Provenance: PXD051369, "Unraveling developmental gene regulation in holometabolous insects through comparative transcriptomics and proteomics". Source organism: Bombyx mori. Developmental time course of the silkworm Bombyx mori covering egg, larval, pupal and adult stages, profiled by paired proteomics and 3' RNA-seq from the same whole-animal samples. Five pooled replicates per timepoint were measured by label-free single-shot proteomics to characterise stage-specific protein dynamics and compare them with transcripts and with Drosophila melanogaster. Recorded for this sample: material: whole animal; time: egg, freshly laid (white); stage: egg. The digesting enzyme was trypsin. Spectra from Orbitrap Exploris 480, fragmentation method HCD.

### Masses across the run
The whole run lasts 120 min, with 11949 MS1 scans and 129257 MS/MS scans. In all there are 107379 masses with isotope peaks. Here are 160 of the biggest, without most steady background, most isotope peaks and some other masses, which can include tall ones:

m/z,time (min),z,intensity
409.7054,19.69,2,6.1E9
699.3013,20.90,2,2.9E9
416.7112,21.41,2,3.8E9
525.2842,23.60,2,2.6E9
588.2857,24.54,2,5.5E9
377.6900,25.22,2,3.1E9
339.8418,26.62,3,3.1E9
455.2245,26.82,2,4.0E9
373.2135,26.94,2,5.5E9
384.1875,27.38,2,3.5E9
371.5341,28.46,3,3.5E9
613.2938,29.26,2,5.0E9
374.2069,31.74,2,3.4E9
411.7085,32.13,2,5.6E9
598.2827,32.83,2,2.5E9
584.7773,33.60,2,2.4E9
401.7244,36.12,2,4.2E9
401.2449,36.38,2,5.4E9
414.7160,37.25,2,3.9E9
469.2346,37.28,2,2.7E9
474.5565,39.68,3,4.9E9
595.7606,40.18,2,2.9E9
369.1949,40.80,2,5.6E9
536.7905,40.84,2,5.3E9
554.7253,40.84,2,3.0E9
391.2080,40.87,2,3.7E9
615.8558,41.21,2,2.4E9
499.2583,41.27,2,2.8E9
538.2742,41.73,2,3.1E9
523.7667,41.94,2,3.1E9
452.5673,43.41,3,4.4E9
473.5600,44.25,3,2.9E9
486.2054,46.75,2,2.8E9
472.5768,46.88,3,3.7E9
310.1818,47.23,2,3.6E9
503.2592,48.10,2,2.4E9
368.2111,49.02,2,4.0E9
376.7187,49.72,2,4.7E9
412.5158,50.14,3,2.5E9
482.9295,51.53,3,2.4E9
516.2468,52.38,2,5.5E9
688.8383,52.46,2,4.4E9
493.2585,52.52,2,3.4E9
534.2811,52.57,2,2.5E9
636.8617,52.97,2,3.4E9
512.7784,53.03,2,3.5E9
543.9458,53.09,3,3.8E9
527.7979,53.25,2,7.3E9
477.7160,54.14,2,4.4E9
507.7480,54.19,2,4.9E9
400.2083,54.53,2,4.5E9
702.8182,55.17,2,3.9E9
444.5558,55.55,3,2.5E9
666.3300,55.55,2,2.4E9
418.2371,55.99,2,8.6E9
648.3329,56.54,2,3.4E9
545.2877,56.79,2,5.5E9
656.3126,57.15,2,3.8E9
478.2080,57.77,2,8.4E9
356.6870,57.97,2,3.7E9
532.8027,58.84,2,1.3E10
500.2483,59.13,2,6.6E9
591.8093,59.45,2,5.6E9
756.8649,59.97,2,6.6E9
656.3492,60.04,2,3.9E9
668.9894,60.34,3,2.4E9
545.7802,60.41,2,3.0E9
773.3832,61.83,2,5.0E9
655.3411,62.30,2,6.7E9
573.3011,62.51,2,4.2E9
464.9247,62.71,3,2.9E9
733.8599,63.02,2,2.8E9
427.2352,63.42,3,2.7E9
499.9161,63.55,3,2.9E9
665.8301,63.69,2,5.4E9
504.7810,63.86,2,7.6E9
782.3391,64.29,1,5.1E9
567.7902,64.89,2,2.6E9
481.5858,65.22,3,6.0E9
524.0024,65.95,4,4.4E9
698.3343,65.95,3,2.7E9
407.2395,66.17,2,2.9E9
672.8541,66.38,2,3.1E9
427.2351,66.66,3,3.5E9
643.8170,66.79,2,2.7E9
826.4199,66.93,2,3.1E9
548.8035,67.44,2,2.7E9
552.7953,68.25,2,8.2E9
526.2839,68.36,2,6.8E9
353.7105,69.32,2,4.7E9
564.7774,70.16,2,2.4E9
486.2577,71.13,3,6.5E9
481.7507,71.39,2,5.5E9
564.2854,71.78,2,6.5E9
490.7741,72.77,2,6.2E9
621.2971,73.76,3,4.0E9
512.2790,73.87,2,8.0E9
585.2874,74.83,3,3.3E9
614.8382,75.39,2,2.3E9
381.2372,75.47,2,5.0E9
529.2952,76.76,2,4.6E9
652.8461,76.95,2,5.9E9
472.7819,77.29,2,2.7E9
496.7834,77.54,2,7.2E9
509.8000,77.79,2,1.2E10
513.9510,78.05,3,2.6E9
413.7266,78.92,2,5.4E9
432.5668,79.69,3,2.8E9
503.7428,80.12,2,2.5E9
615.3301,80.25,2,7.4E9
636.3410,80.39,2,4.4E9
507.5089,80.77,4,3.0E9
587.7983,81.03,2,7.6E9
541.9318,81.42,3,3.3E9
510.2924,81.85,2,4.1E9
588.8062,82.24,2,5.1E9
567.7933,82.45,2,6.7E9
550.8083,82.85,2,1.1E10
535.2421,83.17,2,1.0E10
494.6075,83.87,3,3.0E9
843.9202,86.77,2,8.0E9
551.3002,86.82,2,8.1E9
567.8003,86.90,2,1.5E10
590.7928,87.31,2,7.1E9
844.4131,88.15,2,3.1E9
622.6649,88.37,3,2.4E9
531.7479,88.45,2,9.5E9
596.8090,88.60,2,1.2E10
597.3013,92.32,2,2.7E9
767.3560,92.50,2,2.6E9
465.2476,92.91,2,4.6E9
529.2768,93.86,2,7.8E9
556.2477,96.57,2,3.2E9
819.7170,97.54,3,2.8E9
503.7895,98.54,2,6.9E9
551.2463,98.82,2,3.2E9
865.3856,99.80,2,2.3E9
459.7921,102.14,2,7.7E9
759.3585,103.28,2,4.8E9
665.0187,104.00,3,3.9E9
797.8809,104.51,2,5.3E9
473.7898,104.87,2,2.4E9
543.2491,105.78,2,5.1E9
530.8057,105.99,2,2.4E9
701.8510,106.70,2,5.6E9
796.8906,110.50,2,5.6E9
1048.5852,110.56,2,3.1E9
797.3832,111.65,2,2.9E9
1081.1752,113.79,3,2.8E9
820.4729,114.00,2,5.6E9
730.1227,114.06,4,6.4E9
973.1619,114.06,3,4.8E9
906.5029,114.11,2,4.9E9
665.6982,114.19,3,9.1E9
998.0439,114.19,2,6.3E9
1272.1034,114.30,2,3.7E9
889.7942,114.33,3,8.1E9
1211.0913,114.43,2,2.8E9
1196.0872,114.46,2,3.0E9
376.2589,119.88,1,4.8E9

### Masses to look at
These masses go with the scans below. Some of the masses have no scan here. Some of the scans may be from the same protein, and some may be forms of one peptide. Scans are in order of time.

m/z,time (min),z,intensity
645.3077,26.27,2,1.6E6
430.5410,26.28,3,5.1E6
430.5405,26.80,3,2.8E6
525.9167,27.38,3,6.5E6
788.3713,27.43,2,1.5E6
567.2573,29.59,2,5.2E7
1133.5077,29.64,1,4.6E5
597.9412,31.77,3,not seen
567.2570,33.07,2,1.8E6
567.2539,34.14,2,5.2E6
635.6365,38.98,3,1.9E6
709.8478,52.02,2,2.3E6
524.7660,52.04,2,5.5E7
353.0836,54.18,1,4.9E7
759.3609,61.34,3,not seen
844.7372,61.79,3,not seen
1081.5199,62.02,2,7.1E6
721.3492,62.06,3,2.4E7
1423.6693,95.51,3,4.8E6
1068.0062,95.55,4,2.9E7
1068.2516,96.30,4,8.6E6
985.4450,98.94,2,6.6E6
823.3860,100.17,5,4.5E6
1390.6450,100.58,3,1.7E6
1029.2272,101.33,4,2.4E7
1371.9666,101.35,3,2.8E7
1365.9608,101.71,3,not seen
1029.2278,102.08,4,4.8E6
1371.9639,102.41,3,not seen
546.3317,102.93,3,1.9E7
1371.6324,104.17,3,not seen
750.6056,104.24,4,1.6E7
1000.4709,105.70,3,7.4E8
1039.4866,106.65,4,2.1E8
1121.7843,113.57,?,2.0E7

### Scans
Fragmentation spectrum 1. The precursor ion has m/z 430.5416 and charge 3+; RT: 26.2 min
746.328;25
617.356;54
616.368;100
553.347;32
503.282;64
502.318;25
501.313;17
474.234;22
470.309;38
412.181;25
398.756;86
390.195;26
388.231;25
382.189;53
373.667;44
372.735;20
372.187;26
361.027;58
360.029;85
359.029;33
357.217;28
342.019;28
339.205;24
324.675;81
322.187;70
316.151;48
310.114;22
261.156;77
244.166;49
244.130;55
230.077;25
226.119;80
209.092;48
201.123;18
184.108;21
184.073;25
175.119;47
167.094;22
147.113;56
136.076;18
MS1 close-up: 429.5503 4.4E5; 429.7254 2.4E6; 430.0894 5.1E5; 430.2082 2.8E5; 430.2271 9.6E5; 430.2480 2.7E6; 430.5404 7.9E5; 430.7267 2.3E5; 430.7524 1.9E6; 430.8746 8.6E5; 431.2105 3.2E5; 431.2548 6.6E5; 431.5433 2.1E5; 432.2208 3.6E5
Best match: NDLSPN(deam)SETRR, fair, 75%
Source protein: Vitellogenin (VG, Q27309), if the peptide is right
Peak annotations: y5^2 (324.675), y6^2 (382.189), y1 (175.119), b4-18 (412.181), b2 (230.077), y8^2 (474.234)

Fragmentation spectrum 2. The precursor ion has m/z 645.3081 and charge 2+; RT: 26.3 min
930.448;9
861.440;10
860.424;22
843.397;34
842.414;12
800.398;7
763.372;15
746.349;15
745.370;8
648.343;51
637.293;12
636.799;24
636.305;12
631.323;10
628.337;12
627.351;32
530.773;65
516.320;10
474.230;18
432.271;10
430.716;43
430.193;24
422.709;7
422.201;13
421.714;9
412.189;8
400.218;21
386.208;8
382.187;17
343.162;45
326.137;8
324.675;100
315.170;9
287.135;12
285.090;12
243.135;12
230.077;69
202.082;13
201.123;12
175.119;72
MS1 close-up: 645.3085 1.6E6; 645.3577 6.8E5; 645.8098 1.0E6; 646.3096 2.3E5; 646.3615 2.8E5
Best match: NDLSPN(deam)SETRR, firm, 99%
Source protein: Vitellogenin (VG, Q27309)
Peak annotations: y5^2 (324.675), y1 (175.119), b2 (230.077), y9^2 (530.773), y5 (648.343), b3 (343.162), y7^2 (430.716), y7-17 (843.397), parent-17^2 (636.799), b4 (430.193), y7 (860.424), y8^2 (474.230), y6^2 (382.187), y6 (763.372), y6-17 (746.349), y7-17^2 (422.201), a2 (202.082), y7-18 (842.414), internal LS (201.123), parent-18^2 (636.305), y5-17 (631.323), y3 (432.271), y7-18^2 (421.714), a3 (315.170), b3-17 (326.137)

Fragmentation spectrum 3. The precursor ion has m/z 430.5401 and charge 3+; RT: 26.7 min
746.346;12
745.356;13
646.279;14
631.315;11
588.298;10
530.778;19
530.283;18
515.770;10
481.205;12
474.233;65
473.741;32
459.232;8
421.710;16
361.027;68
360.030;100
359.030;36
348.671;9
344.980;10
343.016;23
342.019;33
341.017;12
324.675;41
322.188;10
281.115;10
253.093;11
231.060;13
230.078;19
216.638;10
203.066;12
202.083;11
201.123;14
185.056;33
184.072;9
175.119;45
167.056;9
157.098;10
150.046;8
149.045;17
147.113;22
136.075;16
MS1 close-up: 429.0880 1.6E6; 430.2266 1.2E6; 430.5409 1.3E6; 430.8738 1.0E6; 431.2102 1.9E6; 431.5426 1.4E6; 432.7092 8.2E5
Same neutral mass as scan 2, at another charge and at about the same time. The peaks in common include scan 2's b2, y1, y5^2, y8^2 and y9^2.
Best match: NDLSPN(deam)SETRR, good, 95%
Source protein: Vitellogenin (VG, Q27309)
Peak annotations: y8^2 (474.233), y1 (175.119), y5^2 (324.675), y9^2 (530.778), b2 (230.078), y7-18^2 (421.710), y6-18 (745.356), y6-17 (746.346), a2 (202.083), y5-17 (631.315), y3^2 (216.638)

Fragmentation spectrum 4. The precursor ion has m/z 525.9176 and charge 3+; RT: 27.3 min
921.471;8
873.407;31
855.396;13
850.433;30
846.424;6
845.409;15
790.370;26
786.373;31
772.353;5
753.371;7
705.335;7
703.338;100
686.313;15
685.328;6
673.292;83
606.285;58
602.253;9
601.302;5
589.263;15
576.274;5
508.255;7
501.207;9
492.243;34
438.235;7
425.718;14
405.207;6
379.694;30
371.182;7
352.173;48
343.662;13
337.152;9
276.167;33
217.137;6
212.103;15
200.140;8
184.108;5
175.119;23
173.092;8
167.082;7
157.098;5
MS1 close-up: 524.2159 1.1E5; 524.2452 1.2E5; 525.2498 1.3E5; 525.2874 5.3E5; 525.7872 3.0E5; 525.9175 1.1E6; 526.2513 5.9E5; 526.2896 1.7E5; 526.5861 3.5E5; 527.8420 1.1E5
Best match: ATDRNDLSPNSETR, firm, 99%
Source protein: Vitellogenin (VG, Q27309)
Peak annotations: y6 (703.338), b6 (673.292), y5 (606.285), y6^2 (352.173), y4 (492.243), y2 (276.167), b7 (786.373), b8 (873.407), y7 (790.370), y1 (175.119), a8 (845.409), y5-17 (589.263), y6-17 (686.313), internal PN (212.103), b8-18 (855.396), y6-17^2 (343.662), b6^2 (337.152), internal DRND (501.207), b2 (173.092), y3 (405.207), y6-18 (685.328), internal PN-28 (184.108), y7-18 (772.353)

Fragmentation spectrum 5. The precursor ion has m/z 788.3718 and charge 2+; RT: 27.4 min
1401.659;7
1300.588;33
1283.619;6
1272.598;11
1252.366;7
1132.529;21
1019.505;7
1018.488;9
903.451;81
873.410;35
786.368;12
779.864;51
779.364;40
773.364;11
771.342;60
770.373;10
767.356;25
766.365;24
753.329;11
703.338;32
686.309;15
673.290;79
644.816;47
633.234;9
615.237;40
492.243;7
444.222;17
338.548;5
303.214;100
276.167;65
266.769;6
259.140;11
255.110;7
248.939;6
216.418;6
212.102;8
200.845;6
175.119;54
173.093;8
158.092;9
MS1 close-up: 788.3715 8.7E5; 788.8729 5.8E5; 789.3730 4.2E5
The same neutral mass as scan 4, at another charge and at about the same time. Shared peaks include scan 4's b2, b6, b7, b8, y1, y2, y4 and y6.
Best match: ATDRNDLSPNSETR, firm, 99%
Source protein: Vitellogenin (VG, Q27309)
Peak annotations: y8 (903.451), b6 (673.290), y2 (276.167), y1 (175.119), parent-17^2 (779.864), y11^2 (644.816), parent-18^2 (779.364), b8 (873.410), b12 (1300.588), y6 (703.338), y10 (1132.529), b4 (444.222), y6-17 (686.309), b7 (786.368), y2-17 (259.140), y1-17 (158.092), y9 (1018.488), internal PN (212.102), b2 (173.093), y4 (492.243)

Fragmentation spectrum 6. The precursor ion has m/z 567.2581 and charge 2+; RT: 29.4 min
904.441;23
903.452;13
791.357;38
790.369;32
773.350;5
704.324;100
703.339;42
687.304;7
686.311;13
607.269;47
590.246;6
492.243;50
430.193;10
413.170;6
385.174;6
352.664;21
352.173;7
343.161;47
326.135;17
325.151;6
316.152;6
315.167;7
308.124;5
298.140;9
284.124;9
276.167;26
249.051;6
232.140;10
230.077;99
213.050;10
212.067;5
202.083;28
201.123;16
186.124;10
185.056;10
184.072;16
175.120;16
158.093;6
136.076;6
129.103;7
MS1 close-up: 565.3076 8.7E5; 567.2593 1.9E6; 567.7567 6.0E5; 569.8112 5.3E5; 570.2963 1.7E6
Relative to scan 2, the neutral mass is about 156.10 Da lighter. Recurring here: that scan's b2, b3, b4 and y1. Shifted by that mass, divided by the ion's charge: scan 2's y3 to 276.167 (y2 here), y5 to 492.243 (y4 here), y6 to 607.269 (y5 here), y7 to 704.324 (y6 here), y7^2 to 352.664 (y6^2 here).
Best match: NDLSPN(deam)SETR, firm, 98%
Source protein: Vitellogenin (VG, Q27309)
Peak annotations: y6 (704.324), b2 (230.077), y4 (492.243), b3 (343.161), y5 (607.269), y7 (791.357), a2 (202.083), y2 (276.167), y8 (904.441), y6^2 (352.664), b3-17 (326.135), y1 (175.120), internal LS (201.123), y6-18 (686.311), b2-17 (213.050), b4 (430.193), internal DLS-18 (298.140), a3 (315.167), b3-18 (325.151), internal DLS (316.152), y5-17 (590.246), y1-17 (158.093), b4-17 (413.170), y7-18 (773.350), b2-18 (212.067)

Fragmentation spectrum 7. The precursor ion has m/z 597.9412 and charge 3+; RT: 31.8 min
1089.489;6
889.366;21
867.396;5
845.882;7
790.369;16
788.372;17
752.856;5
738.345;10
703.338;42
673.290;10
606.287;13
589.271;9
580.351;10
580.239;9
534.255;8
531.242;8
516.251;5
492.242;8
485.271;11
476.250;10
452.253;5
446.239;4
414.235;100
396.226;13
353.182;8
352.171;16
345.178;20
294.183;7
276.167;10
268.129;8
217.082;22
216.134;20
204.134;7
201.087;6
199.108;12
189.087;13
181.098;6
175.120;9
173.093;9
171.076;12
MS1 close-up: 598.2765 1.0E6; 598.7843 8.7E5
Compared with scan 4, this peptide measures about 216.07 Da heavier. Recurring here: that scan's y1, y2, y4, y5, y6, y6^2 and y7. Moved by the same mass: that scan's b6 to 889.366 (b8 here), b8 to 1089.489 (b10 here).
Best match: TDATDRNDLSPNSETR, firm, 99%
Source protein: Vitellogenin (VG, Q27309)
Peak annotations: y6 (703.338), b2 (217.082), b8 (889.366), y14^2 (788.372), y6^2 (352.171), y7 (790.369), a2 (189.087), y5 (606.287), y2 (276.167), y1 (175.120), y4 (492.242), y15^2 (845.882), b10 (1089.489), y13^2 (752.856)

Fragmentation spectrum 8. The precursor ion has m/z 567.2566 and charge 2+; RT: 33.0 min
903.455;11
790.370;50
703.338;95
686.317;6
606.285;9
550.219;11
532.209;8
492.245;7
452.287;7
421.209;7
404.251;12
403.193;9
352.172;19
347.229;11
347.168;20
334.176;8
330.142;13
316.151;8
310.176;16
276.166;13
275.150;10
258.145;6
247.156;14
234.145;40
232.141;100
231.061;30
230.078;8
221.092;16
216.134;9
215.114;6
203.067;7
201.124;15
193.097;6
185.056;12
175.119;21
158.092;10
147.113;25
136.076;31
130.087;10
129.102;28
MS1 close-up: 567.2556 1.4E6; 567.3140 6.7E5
Same precursor as scan 6, but 4 min later. A modification may sit on another residue here, which would move the fragments between the two sites. The peaks in common include scan 6's y1, y2 and y4.
Best match: N(deam)DLSPNSETR, firm, 98%
Source protein: Vitellogenin (VG, Q27309)
Peak annotations: y6 (703.338), y7 (790.370), b2 (231.061), y1 (175.119), y6^2 (352.172), y2 (276.166), y8 (903.455), y1-17 (158.092), y5 (606.285), a3 (316.151), y4 (492.245), a2 (203.067), y6-17 (686.317)

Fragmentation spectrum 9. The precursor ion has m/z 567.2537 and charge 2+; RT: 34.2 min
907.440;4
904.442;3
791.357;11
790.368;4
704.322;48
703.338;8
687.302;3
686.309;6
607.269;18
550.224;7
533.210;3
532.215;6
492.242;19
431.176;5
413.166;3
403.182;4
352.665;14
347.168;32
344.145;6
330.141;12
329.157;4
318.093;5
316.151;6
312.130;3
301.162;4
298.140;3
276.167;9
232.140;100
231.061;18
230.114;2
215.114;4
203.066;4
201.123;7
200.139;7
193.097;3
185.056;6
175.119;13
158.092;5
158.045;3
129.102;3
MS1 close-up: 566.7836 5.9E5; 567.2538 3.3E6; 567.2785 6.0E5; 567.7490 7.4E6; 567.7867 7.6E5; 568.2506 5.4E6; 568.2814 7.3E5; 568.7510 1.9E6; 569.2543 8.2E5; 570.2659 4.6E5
Best match: NDLSPN(deam)SETR, tentative, 50%; or N(deam)DLSPNSETR, tentative, 40%
Source protein: Vitellogenin (VG, Q27309)
Peak annotations under the best match: y6 (704.322), y4 (492.242), y5 (607.269), y6^2 (352.665), y1 (175.119), y7 (791.357), y2 (276.167), internal DLS (316.151), y6-18 (686.309), y1-17 (158.092), internal DLS-18 (298.140), b4-17 (413.166), y6-17 (687.302), y8 (904.442)

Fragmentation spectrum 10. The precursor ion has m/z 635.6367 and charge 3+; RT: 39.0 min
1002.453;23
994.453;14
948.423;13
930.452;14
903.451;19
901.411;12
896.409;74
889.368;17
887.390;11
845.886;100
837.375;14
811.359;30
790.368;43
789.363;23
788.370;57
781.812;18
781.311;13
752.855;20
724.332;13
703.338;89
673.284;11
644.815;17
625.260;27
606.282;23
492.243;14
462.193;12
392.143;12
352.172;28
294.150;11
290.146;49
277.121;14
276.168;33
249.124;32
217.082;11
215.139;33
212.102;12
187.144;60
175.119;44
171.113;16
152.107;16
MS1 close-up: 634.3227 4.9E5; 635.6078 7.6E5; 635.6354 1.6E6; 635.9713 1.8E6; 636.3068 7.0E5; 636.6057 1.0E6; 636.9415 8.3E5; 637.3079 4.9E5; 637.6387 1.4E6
Relative to scan 7, this peptide measures about 113.09 Da heavier. Shared peaks include that scan's y4, y5, y6, y6^2, y7, y13^2, y14^2 and y15^2. Moved by the same mass: that scan's b8 to 1002.453 (b9 here).
Best match: LTDATDRNDLSPNSETR, firm, 99%
Source protein: Vitellogenin (VG, Q27309)
Peak annotations: y15^2 (845.886), y6 (703.338), y16^2 (896.409), a2 (187.144), y14^2 (788.370), y1 (175.119), y7 (790.368), y2 (276.168), b2 (215.139), y6^2 (352.172), y5 (606.282), b9 (1002.453), y13^2 (752.855), y8 (903.451), y11^2 (644.815), y15-17^2 (837.375), y4 (492.243), internal PN (212.102), internal TD (217.082)

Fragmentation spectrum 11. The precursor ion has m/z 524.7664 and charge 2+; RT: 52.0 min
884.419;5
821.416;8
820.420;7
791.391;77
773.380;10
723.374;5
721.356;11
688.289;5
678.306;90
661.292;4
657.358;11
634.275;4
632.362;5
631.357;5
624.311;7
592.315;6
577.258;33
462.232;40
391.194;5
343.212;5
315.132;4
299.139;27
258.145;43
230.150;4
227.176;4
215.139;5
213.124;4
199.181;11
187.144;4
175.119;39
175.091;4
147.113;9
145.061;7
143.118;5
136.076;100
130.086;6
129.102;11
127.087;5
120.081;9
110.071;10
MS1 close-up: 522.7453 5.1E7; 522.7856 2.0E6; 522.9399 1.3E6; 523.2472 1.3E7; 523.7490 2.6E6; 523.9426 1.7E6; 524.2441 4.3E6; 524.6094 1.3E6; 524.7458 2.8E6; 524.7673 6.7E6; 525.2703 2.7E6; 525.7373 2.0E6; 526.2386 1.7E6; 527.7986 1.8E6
Best match: SGILTDATDR, firm, 99%
Source protein: Vitellogenin (VG, Q27309)
Peak annotations: y6 (678.306), y7 (791.391), b3 (258.145), y4 (462.232), y1 (175.119), y5 (577.258), internal IL-28 (199.181), y7-18 (773.380), b2 (145.061), internal LT (215.139), y3 (391.194), a3 (230.150), internal IL (227.176), internal LT-28 (187.144)

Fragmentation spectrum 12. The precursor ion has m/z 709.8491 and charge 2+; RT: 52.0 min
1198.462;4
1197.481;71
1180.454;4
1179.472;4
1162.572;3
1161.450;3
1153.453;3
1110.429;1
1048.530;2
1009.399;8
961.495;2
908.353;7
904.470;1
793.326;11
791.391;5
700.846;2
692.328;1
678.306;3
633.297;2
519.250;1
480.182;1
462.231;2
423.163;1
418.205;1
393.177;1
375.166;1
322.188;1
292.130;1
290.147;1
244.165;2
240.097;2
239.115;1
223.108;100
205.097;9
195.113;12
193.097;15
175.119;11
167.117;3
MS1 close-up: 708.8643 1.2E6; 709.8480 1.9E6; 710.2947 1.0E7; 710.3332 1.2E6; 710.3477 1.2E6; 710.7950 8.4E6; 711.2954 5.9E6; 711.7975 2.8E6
Compared with scan 11, the neutral mass is about 370.17 Da heavier. The two peak together, so the shorter may have broken off the longer in the ion source. The peaks in common include that scan's y1, y4, y6 and y7.
Best match: QQNSGILTDATDR, good, 90%
Source protein: Vitellogenin (VG, Q27309)
Peak annotations: y1 (175.119), y7 (791.391), y6 (678.306), y11 (1162.572), y4 (462.231), parent-18^2 (700.846), y9 (961.495), y10 (1048.530), b2-17 (240.097), y2 (290.147), b2-18 (239.115), y8 (904.470)

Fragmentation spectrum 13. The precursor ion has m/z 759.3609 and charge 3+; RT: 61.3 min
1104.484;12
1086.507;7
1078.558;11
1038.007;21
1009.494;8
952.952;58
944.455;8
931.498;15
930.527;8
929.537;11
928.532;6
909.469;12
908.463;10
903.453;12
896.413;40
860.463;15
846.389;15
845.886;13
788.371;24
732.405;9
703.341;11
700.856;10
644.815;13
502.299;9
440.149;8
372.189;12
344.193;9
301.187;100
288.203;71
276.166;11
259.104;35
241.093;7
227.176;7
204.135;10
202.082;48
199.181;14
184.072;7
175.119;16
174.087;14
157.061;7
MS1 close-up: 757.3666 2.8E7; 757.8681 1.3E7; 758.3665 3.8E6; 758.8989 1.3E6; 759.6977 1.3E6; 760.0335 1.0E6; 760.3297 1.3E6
Against scan 10, the neutral mass is about 371.17 Da heavier. Recurring here: scan 10's y1, y2, y6, y8, y11^2, y14^2, y15^2 and y16^2.
Best match: NSGILTDATDRNDLSPNSETR, firm, 99%
Source protein: Vitellogenin (VG, Q27309)
Peak annotations: y17^2 (952.952), b2 (202.082), y16^2 (896.413), b3 (259.104), y14^2 (788.371), y19^2 (1038.007), y1 (175.119), y15^2 iso1 (846.389), internal IL-28 (199.181), a2 (174.087), y15^2 (845.886), y11^2 (644.815), y8 (903.453), b4 (372.189), y6 (703.341), y2 (276.166), a4 (344.193), y18^2 (1009.494), b3-18 (241.093), b2-18 (184.072), internal IL (227.176)

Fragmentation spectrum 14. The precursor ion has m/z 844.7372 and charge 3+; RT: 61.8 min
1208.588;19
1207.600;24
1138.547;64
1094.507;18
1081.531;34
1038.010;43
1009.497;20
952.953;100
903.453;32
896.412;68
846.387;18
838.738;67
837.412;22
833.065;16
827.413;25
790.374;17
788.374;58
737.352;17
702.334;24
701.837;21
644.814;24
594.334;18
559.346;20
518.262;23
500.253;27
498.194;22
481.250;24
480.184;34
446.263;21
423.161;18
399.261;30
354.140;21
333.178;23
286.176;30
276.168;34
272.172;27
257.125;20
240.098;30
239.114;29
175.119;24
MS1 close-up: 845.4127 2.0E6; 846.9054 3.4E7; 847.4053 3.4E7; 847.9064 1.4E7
Against scan 13, this peptide measures about 256.13 Da heavier. Recurring here: scan 13's y2, y8, y11^2, y14^2, y16^2, y17^2, y18^2 and y19^2.
Best match: QQNSGILTDATDRNDLSPNSETR, firm, 99%
Source protein: Vitellogenin (VG, Q27309)
Peak annotations: y17^2 (952.953), y16^2 (896.412), parent-18^3 (838.738), y21^2 (1138.547), y14^2 (788.374), y19^2 (1038.010), y20^2 (1081.531), y2 (276.168), y8 (903.453), b2-17 (240.098), b2-18 (239.114), y12^2 (702.334), y11^2 (644.814), y1 (175.119), b5-17 (498.194), b3-17 (354.140), b2 (257.125), y18^2 (1009.497), y7 (790.374)

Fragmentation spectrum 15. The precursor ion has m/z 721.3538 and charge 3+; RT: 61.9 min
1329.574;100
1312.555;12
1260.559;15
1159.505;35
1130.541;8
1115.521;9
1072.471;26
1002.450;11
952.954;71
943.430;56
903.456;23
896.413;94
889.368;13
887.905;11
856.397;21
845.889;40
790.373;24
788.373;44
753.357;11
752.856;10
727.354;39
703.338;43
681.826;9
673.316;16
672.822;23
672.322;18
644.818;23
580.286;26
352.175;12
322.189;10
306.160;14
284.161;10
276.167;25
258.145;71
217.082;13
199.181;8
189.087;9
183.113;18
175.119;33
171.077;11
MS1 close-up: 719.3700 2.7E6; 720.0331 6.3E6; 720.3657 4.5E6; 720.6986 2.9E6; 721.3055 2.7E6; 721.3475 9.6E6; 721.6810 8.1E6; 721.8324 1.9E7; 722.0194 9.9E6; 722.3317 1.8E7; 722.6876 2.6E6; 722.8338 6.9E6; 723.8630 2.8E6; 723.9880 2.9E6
Against scan 13, the neutral mass is about 114.02 Da lighter. Recurring here: that scan's y2, y6, y8, y11^2, y14^2, y15^2, y16^2 and y17^2.
Best match: SGILTDATDRNDLSPNSETR, good, 90%
Source protein: Vitellogenin (VG, Q27309)
Peak annotations: y16^2 (896.413), y17^2 (952.954), b3 (258.145), y14^2 (788.373), y6 (703.338), y15^2 (845.889), y1 (175.119), y2 (276.167), y7 (790.373), y8 (903.456), y11^2 (644.818), internal TD (217.082), y6^2 (352.175), y13^2 iso1 (753.357), y16-17^2 (887.905), y13^2 (752.856), internal TD-28 (189.087)

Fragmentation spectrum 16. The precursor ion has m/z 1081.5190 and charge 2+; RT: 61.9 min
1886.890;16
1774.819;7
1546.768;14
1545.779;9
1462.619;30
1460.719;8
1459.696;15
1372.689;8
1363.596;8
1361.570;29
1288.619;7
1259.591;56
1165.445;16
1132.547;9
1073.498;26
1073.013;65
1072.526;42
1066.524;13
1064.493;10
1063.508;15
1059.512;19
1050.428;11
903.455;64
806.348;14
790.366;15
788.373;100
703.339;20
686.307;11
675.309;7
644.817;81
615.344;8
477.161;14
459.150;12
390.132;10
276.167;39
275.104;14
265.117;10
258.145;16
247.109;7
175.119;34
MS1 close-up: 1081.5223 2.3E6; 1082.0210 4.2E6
Same neutral mass as scan 15, at another charge and at about the same time. The peaks in common include scan 15's b3, y1, y2, y6, y7, y8, y11^2 and y14^2.
Best match: SGILTDATDRNDLSPNSETR, good, 90%
Source protein: Vitellogenin (VG, Q27309)
Peak annotations: y14^2 (788.373), y11^2 (644.817), parent-17^2 (1073.013), y8 (903.455), b12 (1259.591), parent-18^2 (1072.526), y2 (276.167), y1 (175.119), y6 (703.339), b3 (258.145), b18 (1886.890), y7 (790.366), b14 (1459.696), y6-17 (686.307), b13 (1372.689), y11 (1288.619)

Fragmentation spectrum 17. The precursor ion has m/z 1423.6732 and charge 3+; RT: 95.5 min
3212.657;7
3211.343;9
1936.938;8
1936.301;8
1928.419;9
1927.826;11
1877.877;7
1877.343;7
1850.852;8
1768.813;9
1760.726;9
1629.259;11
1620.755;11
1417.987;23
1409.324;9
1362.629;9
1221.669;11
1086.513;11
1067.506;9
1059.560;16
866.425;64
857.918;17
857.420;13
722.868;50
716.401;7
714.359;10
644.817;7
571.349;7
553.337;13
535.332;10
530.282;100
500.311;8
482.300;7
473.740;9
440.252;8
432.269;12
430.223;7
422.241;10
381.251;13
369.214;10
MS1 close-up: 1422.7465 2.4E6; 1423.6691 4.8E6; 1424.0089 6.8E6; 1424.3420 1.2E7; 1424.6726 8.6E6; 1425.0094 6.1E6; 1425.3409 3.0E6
Best match: ALTITAYYDEYYNQQNSGILTDATDRNDLSPNSETRR, good, 90%
Source protein: Vitellogenin (VG, Q27309)
Peak annotations: y9^2 (530.282), y15^2 (866.425), y12^2 (722.868), parent-17^3 (1417.987), y15-17^2 (857.918), y9 (1059.560), y15-18^2 (857.420), b4-18 (381.251), b6-18 (553.337), y3 (432.269), y28^2 (1629.259), y28-17^2 (1620.755), y12-17^2 (714.359), y8^2 (473.740), b5 (500.311), y11^2 (644.817), y7^2 (430.223), b5-18 (482.300), b6 (571.349), b7-18 (716.401)

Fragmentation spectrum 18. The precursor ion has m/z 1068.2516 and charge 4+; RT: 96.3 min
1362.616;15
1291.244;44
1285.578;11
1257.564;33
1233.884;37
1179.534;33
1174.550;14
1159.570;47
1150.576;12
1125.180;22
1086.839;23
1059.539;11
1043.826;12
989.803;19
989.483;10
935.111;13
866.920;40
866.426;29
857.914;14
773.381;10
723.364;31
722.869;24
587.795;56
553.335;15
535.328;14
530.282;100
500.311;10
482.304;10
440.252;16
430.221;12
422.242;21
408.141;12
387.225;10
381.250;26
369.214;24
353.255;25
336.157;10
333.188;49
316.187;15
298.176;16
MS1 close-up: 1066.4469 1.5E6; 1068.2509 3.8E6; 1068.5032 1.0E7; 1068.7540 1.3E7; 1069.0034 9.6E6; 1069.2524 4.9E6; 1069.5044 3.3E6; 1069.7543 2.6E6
Best match: ALTITAYYDEYYNQQN(deam)SGILTDATDRNDLSPNSETRR, speculative, 35%; or ALTITAYYDEYYN(deam)QQNSGILTDATDRNDLSPNSETRR, speculative, 25%; or ALTITAYYDEYYNQQNSGILTDATDRNDLSPNSETRR as its M+1 isotope, speculative, 10%; or ALTITAYYDEYYNQ(deam)QNSGILTDATDRNDLSPNSETRR, speculative, 5%
Source protein: Vitellogenin (VG, Q27309), if the peptide is right
Peak annotations under the best match: y9^2 (530.282), y10^2 (587.795), y21^2 (1159.570), y33^3 (1291.244), y15^2 iso1 (866.920), y31^3 (1233.884), y30^3 (1179.534), y32^3 (1257.564), y12^2 iso1 (723.364), y15^2 (866.426), b4-18 (381.250), y12^2 (722.869), y28^3 (1086.839), y29^3 (1125.180), internal LSP (298.176), y35^3 (1362.616), b6-18 (553.335), internal TIT (316.187), y15-17^2 (857.914), y25^3 (935.111), internal YDE (408.141), y27^3 (1043.826), y21-18^2 (1150.576), y7^2 (430.221), y9 (1059.539), y26^3 (989.483), b5-18 (482.304), internal TITA (387.225), internal TAY (336.157), y21^3 (773.381), b5 (500.311)

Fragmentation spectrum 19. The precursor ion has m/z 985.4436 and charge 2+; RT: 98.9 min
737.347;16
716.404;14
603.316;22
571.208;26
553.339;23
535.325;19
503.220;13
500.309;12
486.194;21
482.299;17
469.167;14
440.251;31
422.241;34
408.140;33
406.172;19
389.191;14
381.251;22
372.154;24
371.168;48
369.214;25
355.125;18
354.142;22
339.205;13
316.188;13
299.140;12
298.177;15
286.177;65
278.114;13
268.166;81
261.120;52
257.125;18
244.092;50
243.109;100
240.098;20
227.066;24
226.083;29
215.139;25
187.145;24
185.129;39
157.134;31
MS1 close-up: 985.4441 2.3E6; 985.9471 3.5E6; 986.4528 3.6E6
Best match: ALTITAYYDEYYNQQN, good, 90%
Source protein: Vitellogenin (VG, Q27309)
Peak annotations: y2-18 (243.109), b3-18 (268.166), b3 (286.177), y2 (261.120), y2-17 (244.092), y3-18 (371.168), b2 (185.129), internal YDE (408.140), a2 (157.134), internal YYDE (571.208), internal LT (215.139), y3-17 (372.154), internal LT-28 (187.145), b6-18 (553.339), b4-18 (381.251), y4-17 (486.194), internal YNQ (406.172), internal QQ (257.125), b5-18 (482.299), internal TIT-18 (298.177), b7-18 (716.404), internal YN (278.114), internal TIT (316.188), y4 (503.220), b5 (500.309)

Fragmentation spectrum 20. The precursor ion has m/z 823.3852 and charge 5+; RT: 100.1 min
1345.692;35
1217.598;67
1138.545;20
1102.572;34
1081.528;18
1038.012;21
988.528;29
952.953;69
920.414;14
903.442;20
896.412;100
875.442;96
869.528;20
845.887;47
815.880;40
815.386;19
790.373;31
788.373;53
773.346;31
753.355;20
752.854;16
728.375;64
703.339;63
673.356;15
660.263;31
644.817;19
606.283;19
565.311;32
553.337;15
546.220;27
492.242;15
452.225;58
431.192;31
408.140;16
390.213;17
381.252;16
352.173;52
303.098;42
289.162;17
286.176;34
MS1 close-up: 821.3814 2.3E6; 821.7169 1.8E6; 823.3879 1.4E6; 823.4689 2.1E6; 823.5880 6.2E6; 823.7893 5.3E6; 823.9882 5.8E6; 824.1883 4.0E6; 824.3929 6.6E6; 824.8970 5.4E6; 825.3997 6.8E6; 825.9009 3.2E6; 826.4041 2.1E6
Compared with scan 17, the neutral mass is about 156.11 Da lighter. Shifted by that mass, divided by the ion's charge: that scan's y7^2 to 352.173 (y6^2 here), y12^2 to 644.817 (y11^2 here), y15^2 to 788.373 (y14^2 here).
Best match: ALTITAYYDEYYNQQNSGILTDATDRNDLSPNSETR, good, 90%
Source protein: Vitellogenin (VG, Q27309)
Peak annotations: y16^2 (896.412), y17^2 (952.953), y6 (703.339), y14^2 (788.373), y6^2 (352.173), y15^2 (845.887), b3 (286.176), y7-17 (773.346), y7 (790.373), y19^2 (1038.012), y13^2 iso1 (753.355), y21^2 (1138.545), y5 (606.283), y11^2 (644.817), y20^2 (1081.528), internal YDE (408.140), b4-18 (381.252), y13^2 (752.854), b6-18 (553.337), y4 (492.242)

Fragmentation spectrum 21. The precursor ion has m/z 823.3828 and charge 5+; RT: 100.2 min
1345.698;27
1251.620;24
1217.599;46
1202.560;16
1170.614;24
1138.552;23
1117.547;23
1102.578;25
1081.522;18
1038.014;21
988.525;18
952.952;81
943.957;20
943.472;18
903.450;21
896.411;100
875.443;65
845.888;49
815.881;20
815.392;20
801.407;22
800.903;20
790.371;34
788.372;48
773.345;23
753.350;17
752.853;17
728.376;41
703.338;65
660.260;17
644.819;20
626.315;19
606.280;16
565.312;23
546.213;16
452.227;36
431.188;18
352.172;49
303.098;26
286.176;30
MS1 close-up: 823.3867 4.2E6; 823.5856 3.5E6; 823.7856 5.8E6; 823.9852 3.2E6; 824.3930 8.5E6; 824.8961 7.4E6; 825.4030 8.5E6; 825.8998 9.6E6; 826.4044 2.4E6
The same precursor as scan 20 and at about the same time. The peaks in common include that scan's y13^2, y14^2, y15^2, y16^2, y17^2, y19^2, y20^2 and y21^2.
Best match: ALTITAYYDEYYNQQNSGILTDATDRNDLSPNSETR, good, 90%
Source protein: Vitellogenin (VG, Q27309)
Peak annotations: y16^2 (896.411), y17^2 (952.952), y6 (703.338), y6^2 (352.172), y15^2 (845.888), y14^2 (788.372), y8^2 (452.227), y7 (790.371), b3 (286.176), y7-17 (773.345), y21^2 (1138.552), y19^2 (1038.014), y8 (903.450), y17-18^2 (943.957), y11^2 (644.819), y20^2 (1081.522), y13^2 iso1 (753.350), y13^2 (752.853), y22^2 (1202.560), y5 (606.280)

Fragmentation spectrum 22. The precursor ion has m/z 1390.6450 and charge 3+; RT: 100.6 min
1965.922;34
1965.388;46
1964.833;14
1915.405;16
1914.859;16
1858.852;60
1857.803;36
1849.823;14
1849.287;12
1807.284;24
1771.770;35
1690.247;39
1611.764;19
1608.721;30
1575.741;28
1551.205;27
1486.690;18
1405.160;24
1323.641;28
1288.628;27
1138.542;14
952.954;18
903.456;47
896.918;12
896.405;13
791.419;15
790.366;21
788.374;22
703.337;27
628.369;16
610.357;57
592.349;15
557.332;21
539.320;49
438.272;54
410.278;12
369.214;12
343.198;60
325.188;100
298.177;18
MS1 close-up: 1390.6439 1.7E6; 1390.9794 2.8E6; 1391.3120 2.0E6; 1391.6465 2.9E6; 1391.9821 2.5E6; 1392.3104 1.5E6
Compared with scan 20, this peptide measures about 57.02 Da heavier. Shared peaks include scan 20's y6, y7, y14^2, y16^2, y17^2 and y21^2. Shifted by that mass: that scan's b3 to 343.198.
Best match: (cam)-ALTITAYYDEYYNQQNSGILTDATDRNDLSPNSETR, fair, 75%
Source protein: Vitellogenin (VG, Q27309), if the peptide is right
Peak annotations: b3-18 (325.188), b3 (343.198), b6-18 (610.357), b4-18 (438.272), b5-18 (539.320), y8 (903.456), y29^2 (1690.247), y32^2 (1857.803), y30^2 (1771.770), y28^2 (1608.721), y14 (1575.741), y24^2 (1323.641), y27^2 (1551.205), y6 (703.337), y11 (1288.628), y25^2 (1405.160), y31^2 (1807.284), y14^2 (788.374), y7 (790.366), b5 (557.332), internal LSP (298.177), y26^2 (1486.690), y17^2 (952.954), b6 (628.369), b7 (791.419), y21^2 (1138.542), y16^2 (896.405), y32-17^2 (1849.287)

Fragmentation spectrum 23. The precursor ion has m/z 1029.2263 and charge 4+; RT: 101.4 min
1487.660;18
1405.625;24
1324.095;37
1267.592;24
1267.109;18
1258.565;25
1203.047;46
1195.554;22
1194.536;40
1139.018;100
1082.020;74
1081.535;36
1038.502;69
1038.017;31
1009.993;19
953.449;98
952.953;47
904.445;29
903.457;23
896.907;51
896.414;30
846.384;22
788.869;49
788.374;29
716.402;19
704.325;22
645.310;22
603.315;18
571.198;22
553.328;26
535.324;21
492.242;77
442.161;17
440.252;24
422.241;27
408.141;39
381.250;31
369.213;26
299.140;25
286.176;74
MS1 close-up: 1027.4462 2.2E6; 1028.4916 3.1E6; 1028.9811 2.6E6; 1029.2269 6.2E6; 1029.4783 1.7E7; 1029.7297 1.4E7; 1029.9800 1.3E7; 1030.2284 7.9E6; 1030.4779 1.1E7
Relative to scan 20, the neutral mass is about 0.99 Da heavier. Shared peaks include that scan's b3 and y4. Moved by the same mass, divided by the ion's charge: that scan's y6 to 704.325, y11^2 to 645.310, y14^2 to 788.869, y15^2 to 846.384, y16^2 to 896.907.
Best match: ALTITAYYDEYYNQQNSGILTDATDRNDLSPN(deam)SETR, good, 85%
Source protein: Vitellogenin (VG, Q27309)
Peak annotations: y17^2 (953.449), y4 (492.242), y20^2 (1082.020), b3 (286.176), y19^2 (1038.502), y16^2 (896.907), y14^2 (788.869), internal YDE (408.141), b4-18 (381.250), y8 (904.445), y6 (704.325), y15^2 (846.384), y11^2 (645.310), y18^2 (1009.993), b7-18 (716.402), y23^2 (1267.109), internal YYD (442.161)

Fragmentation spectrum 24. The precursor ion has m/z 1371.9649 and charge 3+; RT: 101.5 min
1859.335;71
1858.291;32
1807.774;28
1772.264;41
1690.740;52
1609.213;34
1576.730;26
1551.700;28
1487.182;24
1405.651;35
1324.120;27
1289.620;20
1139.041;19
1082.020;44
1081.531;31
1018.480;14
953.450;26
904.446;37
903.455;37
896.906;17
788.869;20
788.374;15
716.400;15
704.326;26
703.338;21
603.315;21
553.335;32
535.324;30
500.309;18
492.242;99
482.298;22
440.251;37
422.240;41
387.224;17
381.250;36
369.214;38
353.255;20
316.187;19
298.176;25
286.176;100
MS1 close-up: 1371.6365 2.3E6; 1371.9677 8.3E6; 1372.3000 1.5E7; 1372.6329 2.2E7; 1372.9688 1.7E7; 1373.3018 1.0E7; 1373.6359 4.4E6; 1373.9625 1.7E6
The same neutral mass as scan 23, at another charge and at about the same time. A modification may sit on another residue here, which would move the fragments between the two sites. Shared peaks include scan 23's b3, y4, y14^2, y16^2, y17^2 and y20^2.
Best match: ALTITAYYDEYYNQQNSGILTDATDRN(deam)DLSPNSETR, tentative, 60%; or ALTITAYYDEYYNQQNSGILTDATDRNDLSPN(deam)SETR, speculative, 35%
Source protein: Vitellogenin (VG, Q27309)
Peak annotations under the best match: b3 (286.176), y4 (492.242), y29^2 (1690.740), y20^2 (1082.020), y30^2 (1772.264), y8 (903.455), b4-18 (381.250), y25^2 (1405.651), y28^2 (1609.213), b6-18 (553.335), y32^2 (1858.291), y27^2 (1551.700), y31^2 (1807.774), y24^2 (1324.120), y17^2 (953.450), y14 (1576.730), internal LSP (298.176), y26^2 (1487.182), b5-18 (482.298), y6 (703.338), y11 (1289.620), y14^2 (788.869), internal TIT (316.187), y21^2 (1139.041), b5 (500.309), y16^2 (896.906), internal TITA (387.224), b7-18 (716.400), y9 (1018.480)

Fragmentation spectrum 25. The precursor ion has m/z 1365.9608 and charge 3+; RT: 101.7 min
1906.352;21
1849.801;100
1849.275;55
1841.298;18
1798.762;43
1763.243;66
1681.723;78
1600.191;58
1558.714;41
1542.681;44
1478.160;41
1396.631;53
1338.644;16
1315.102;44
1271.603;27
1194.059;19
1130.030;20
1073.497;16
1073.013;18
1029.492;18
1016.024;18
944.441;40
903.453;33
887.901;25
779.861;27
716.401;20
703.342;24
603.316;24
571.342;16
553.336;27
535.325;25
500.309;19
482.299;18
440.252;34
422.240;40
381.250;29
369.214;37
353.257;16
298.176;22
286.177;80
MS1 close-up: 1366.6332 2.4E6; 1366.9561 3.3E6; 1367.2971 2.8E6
Compared with scan 21, this peptide measures about 17.02 Da lighter. Shared peaks include that scan's b3, y6 and y8. Moved by the same mass, divided by the ion's charge: that scan's y14^2 to 779.861, y16^2 to 887.901, y17^2 to 944.441, y19^2 to 1029.492, y20^2 to 1073.013.
Best match: ALTITAYYDEYYNQQNSGILTDATDRN(-nh3)DLSPNSETR, fair, 70%
Source protein: Vitellogenin (VG, Q27309), if the peptide is right
Peak annotations: b3 (286.177), y29^2 (1681.723), y30^2 (1763.243), y28^2 (1600.191), y32^2 (1849.275), y25^2 (1396.631), y24^2 (1315.102), y27^2 (1542.681), y31^2 (1798.762), y26^2 (1478.160), y14 (1558.714), y17^2 (944.441), y8 (903.453), b4-18 (381.250), y14^2 (779.861), b6-18 (553.336), y11 (1271.603), y16^2 (887.901), y6 (703.342), internal LSP (298.176), y21^2 (1130.030), b7-18 (716.401), y22^2 (1194.059), b5 (500.309), y19^2 (1029.492), b5-18 (482.299), y20^2 (1073.013), b6 (571.342)

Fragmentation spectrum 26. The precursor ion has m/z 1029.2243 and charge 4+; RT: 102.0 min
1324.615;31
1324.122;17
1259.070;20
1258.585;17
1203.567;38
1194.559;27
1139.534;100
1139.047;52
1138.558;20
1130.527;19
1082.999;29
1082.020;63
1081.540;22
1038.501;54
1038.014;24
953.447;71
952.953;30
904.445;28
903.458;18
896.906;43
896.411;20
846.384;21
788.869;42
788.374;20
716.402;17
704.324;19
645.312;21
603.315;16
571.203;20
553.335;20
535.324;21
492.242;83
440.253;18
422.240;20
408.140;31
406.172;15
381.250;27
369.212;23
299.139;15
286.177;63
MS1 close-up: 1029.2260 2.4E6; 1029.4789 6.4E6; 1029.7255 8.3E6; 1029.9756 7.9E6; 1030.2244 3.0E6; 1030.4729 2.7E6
The same precursor as scan 23. Recurring here: that scan's y8, y11^2, y14^2, y15^2, y16^2, y17^2, y19^2 and y20^2.
Best match: ALTITAYYDEYYNQQNSGILTDATDRNDLSPN(deam)SETR, good, 90%
Source protein: Vitellogenin (VG, Q27309)
Peak annotations: y4 (492.242), y17^2 (953.447), b3 (286.177), y20^2 (1082.020), y19^2 (1038.501), y21^2 (1139.047), y16^2 (896.906), y14^2 (788.869), internal YDE (408.140), y24^2 iso1 (1324.615), y8 (904.445), y22-17^2 (1194.559), b4-18 (381.250), y15^2 (846.384), y11^2 (645.312), b6-18 (553.335), y6 (704.324), y21-17^2 (1130.527), b7-18 (716.402), y24^2 (1324.122), y23-17^2 (1258.585), internal YNQ (406.172)

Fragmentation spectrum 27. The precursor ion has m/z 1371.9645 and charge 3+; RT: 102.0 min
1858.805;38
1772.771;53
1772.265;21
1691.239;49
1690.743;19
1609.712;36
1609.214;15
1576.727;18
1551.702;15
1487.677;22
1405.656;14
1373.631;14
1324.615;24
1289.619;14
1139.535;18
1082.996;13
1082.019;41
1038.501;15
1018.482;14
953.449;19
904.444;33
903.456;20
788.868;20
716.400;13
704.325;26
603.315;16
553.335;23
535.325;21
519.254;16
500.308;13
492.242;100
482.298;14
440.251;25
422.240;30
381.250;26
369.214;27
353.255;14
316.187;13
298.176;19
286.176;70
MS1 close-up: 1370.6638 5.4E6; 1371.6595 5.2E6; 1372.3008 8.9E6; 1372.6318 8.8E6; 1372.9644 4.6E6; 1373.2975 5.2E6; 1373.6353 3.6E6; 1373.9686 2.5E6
Same neutral mass as scan 26, at another charge and at about the same time. Shared peaks include that scan's b3, y4, y6, y8, y14^2, y17^2, y19^2 and y20^2.
Best match: ALTITAYYDEYYNQQNSGILTDATDRNDLSPN(deam)SETR, good, 85%
Source protein: Vitellogenin (VG, Q27309)
Peak annotations: y4 (492.242), b3 (286.176), y30^2 iso1 (1772.771), y29^2 iso1 (1691.239), y20^2 (1082.019), y28^2 iso1 (1609.712), y8 (904.444), b4-18 (381.250), y6 (704.325), b6-18 (553.335), y13-18 (1487.677), y30^2 (1772.265), y14^2 (788.868), y29^2 (1690.743), y17^2 (953.449), internal LSP (298.176), y14 (1576.727), y19^2 (1038.501), y28^2 (1609.214), y27^2 (1551.702), y25^2 (1405.656), b5-18 (482.298), y11 (1289.619), b5 (500.308), internal TIT (316.187), b7-18 (716.400)

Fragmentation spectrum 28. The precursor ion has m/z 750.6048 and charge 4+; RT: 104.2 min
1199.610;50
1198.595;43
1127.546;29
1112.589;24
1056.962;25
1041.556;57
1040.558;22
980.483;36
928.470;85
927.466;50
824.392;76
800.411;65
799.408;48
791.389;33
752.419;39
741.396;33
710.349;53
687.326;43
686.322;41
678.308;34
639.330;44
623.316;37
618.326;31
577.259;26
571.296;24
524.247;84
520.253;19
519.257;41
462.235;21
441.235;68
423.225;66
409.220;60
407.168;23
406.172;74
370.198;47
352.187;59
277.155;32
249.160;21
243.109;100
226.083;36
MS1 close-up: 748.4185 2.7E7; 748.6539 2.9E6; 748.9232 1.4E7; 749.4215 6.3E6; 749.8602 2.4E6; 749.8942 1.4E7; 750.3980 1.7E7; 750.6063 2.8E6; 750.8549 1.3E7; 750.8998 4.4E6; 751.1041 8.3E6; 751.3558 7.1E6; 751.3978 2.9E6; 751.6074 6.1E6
Compared with scan 12, the neutral mass is about 1580.71 Da heavier. Shared peaks include scan 12's y4, y6 and y7.
Best match: ALTITAYYDEYYNQQNSGILTDATDR, tentative, 60%
Source protein: Vitellogenin (VG, Q27309), if the peptide is right
Peak annotations: y6 (678.308), y7 (791.389), y5 (577.259), y4 (462.235)

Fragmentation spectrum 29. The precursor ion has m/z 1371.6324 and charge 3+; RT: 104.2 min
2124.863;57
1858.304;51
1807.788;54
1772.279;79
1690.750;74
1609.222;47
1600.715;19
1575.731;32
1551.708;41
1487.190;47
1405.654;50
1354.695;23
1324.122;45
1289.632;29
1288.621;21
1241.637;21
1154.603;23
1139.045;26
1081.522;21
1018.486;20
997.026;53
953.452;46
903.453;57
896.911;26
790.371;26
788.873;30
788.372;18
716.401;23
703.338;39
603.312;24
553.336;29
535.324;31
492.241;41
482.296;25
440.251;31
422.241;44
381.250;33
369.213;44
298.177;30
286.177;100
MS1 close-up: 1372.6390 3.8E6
The same neutral mass as scan 21, in a different charge state, but 4 min later. Shared peaks include that scan's b3, y6, y7, y8, y14^2 and y20^2.
Best match: ALTITAYYDEYYNQQNSGILTDATDRNDLSPNSETR, good, 90%
Source protein: Vitellogenin (VG, Q27309)
Peak annotations: b3 (286.177), y15 (1690.750), y8 (903.453), y4 (492.241), y6 (703.338), b4-18 (381.250), y14 (1575.731), internal LSP (298.177), y14^2 iso1 (788.873), b6-18 (553.336), y11 iso1 (1289.632), y7 (790.371), b5-18 (482.296), b7-18 (716.401), y20^2 (1081.522), y11 (1288.621), y9 (1018.486), y14^2 (788.372)

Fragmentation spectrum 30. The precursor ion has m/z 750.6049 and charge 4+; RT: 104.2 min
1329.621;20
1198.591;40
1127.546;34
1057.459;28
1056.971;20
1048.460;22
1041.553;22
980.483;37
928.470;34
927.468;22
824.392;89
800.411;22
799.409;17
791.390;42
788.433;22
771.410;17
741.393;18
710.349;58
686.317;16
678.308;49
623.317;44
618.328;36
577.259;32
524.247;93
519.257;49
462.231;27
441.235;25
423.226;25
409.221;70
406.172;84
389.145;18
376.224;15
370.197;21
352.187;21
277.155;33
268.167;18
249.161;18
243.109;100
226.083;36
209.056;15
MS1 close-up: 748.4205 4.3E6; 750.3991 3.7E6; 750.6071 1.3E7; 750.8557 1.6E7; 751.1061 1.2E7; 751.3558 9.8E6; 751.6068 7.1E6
Against scan 12, this peptide measures about 1580.71 Da heavier. The peaks in common include that scan's y4, y6 and y7.
Best match: ALTITAYYDEYYNQQNSGILTDATDR, tentative, 60%
Source protein: Vitellogenin (VG, Q27309), if the peptide is right
Peak annotations: y6 (678.308), y7 (791.390), y5 (577.259), y4 (462.231), b3-18 (268.167)

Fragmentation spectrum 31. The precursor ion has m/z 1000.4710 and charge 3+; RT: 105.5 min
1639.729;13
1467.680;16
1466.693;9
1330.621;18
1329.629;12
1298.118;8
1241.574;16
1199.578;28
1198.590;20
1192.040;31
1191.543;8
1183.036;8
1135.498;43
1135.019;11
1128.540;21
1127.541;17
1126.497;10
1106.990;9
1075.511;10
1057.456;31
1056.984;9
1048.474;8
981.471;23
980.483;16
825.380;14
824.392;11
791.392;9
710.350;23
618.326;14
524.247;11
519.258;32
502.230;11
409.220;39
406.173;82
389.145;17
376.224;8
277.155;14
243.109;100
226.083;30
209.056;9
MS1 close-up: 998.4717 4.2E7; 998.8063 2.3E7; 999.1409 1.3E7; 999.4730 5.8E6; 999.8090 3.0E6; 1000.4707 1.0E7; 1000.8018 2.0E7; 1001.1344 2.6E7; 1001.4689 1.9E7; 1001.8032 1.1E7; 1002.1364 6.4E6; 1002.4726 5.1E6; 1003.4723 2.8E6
Best match: ALTITAYYDEYYNQQNSGILTDATDR, tentative, 60%
Source protein: Vitellogenin (VG, Q27309), if the peptide is right
Peak annotations: b12 (1467.680), y7 (791.392)

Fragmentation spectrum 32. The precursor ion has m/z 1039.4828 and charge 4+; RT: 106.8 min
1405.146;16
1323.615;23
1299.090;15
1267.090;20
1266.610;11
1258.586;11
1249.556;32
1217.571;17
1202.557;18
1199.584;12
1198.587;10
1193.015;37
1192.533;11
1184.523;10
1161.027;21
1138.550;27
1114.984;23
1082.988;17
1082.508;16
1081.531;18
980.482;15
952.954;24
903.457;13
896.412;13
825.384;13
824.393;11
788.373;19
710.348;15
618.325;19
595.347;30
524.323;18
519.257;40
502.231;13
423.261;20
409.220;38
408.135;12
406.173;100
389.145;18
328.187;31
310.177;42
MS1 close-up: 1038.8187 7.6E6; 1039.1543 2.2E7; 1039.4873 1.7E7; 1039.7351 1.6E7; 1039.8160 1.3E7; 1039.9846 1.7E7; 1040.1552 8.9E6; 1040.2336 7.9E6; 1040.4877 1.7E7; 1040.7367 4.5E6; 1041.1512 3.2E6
Best match: (ac)-ALTITAYYDEYYNQQNSGILTDATDRNDLSPNSETR, speculative, 35%
Source protein: Vitellogenin (VG, Q27309), if the peptide is right
Peak annotations: internal YNQ (406.173), b3-18 (310.177), b3 (328.187), b6-18 (595.347), y21^2 (1138.550), y17^2 (952.954), y24^2 (1323.615), b4-18 (423.261), y14^2 (788.373), y20^2 (1081.531), y22^2 (1202.557), y25^2 (1405.146), y16^2 (896.412), y8 (903.457), y13^3 (502.231), y23^2 (1266.610)

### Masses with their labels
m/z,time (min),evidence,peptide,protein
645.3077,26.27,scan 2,NDLSPN(deam)SETRR,VG
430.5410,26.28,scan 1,NDLSPN(deam)SETRR (uncertain),"VG, if the peptide is right"
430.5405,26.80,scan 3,NDLSPN(deam)SETRR,VG
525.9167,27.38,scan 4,ATDRNDLSPNSETR,VG
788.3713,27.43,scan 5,ATDRNDLSPNSETR,VG
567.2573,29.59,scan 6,NDLSPN(deam)SETR,VG
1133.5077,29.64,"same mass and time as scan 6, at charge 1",NDLSPN(deam)SETR,VG
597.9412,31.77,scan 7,TDATDRNDLSPNSETR,VG
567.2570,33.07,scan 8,N(deam)DLSPNSETR,VG
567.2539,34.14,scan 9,NDLSPN(deam)SETR (site uncertain),VG
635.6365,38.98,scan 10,LTDATDRNDLSPNSETR,VG
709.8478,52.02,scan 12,QQNSGILTDATDR,VG
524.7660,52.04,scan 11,SGILTDATDR,VG
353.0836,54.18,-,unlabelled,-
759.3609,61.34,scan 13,NSGILTDATDRNDLSPNSETR,VG
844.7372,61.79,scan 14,QQNSGILTDATDRNDLSPNSETR,VG
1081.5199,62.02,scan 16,SGILTDATDRNDLSPNSETR,VG
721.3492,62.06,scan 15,SGILTDATDRNDLSPNSETR,VG
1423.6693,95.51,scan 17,ALTITAYYDEYYNQQNSGILTDATDRNDLSPNSETRR,VG
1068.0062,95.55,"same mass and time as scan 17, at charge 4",ALTITAYYDEYYNQQNSGILTDATDRNDLSPNSETRR,VG
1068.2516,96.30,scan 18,ALTITAYYDEYYNQQN(deam)SGILTDATDRNDLSPNSETRR (only a guess),"VG, if the peptide is right"
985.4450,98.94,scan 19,ALTITAYYDEYYNQQN,VG
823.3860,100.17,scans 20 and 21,ALTITAYYDEYYNQQNSGILTDATDRNDLSPNSETR,VG
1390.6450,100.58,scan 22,(cam)-ALTITAYYDEYYNQQNSGILTDATDRNDLSPNSETR (uncertain),"VG, if the peptide is right"
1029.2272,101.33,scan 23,ALTITAYYDEYYNQQNSGILTDATDRNDLSPN(deam)SETR,VG
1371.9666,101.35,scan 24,ALTITAYYDEYYNQQNSGILTDATDRN(deam)DLSPNSETR (site uncertain),VG
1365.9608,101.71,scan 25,ALTITAYYDEYYNQQNSGILTDATDRN(-nh3)DLSPNSETR (uncertain),"VG, if the peptide is right"
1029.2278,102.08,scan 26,ALTITAYYDEYYNQQNSGILTDATDRNDLSPN(deam)SETR,VG
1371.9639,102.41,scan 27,ALTITAYYDEYYNQQNSGILTDATDRNDLSPN(deam)SETR,VG
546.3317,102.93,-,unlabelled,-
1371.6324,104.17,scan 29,ALTITAYYDEYYNQQNSGILTDATDRNDLSPNSETR,VG
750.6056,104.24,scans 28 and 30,ALTITAYYDEYYNQQNSGILTDATDR (uncertain),"VG, if the peptide is right"
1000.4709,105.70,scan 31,ALTITAYYDEYYNQQNSGILTDATDR (uncertain),"VG, if the peptide is right"
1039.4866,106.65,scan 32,(ac)-ALTITAYYDEYYNQQNSGILTDATDRNDLSPNSETR (only a guess),"VG, if the peptide is right"
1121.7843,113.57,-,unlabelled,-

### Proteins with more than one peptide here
- Scans 2, 3, 4, 5, 6, 7, 8, 9, 10, 11, 12, 13, 14, 15, 16, 17, 19, 20, 21, 23, 24, 26, 27 and 29: 13 peptides of Vitellogenin (VG, Q27309). These scans cover residues 1148-1184 of its 1782 residues. Scans 1, 18, 22, 25, 28, 30, 31 and 32 may belong here too.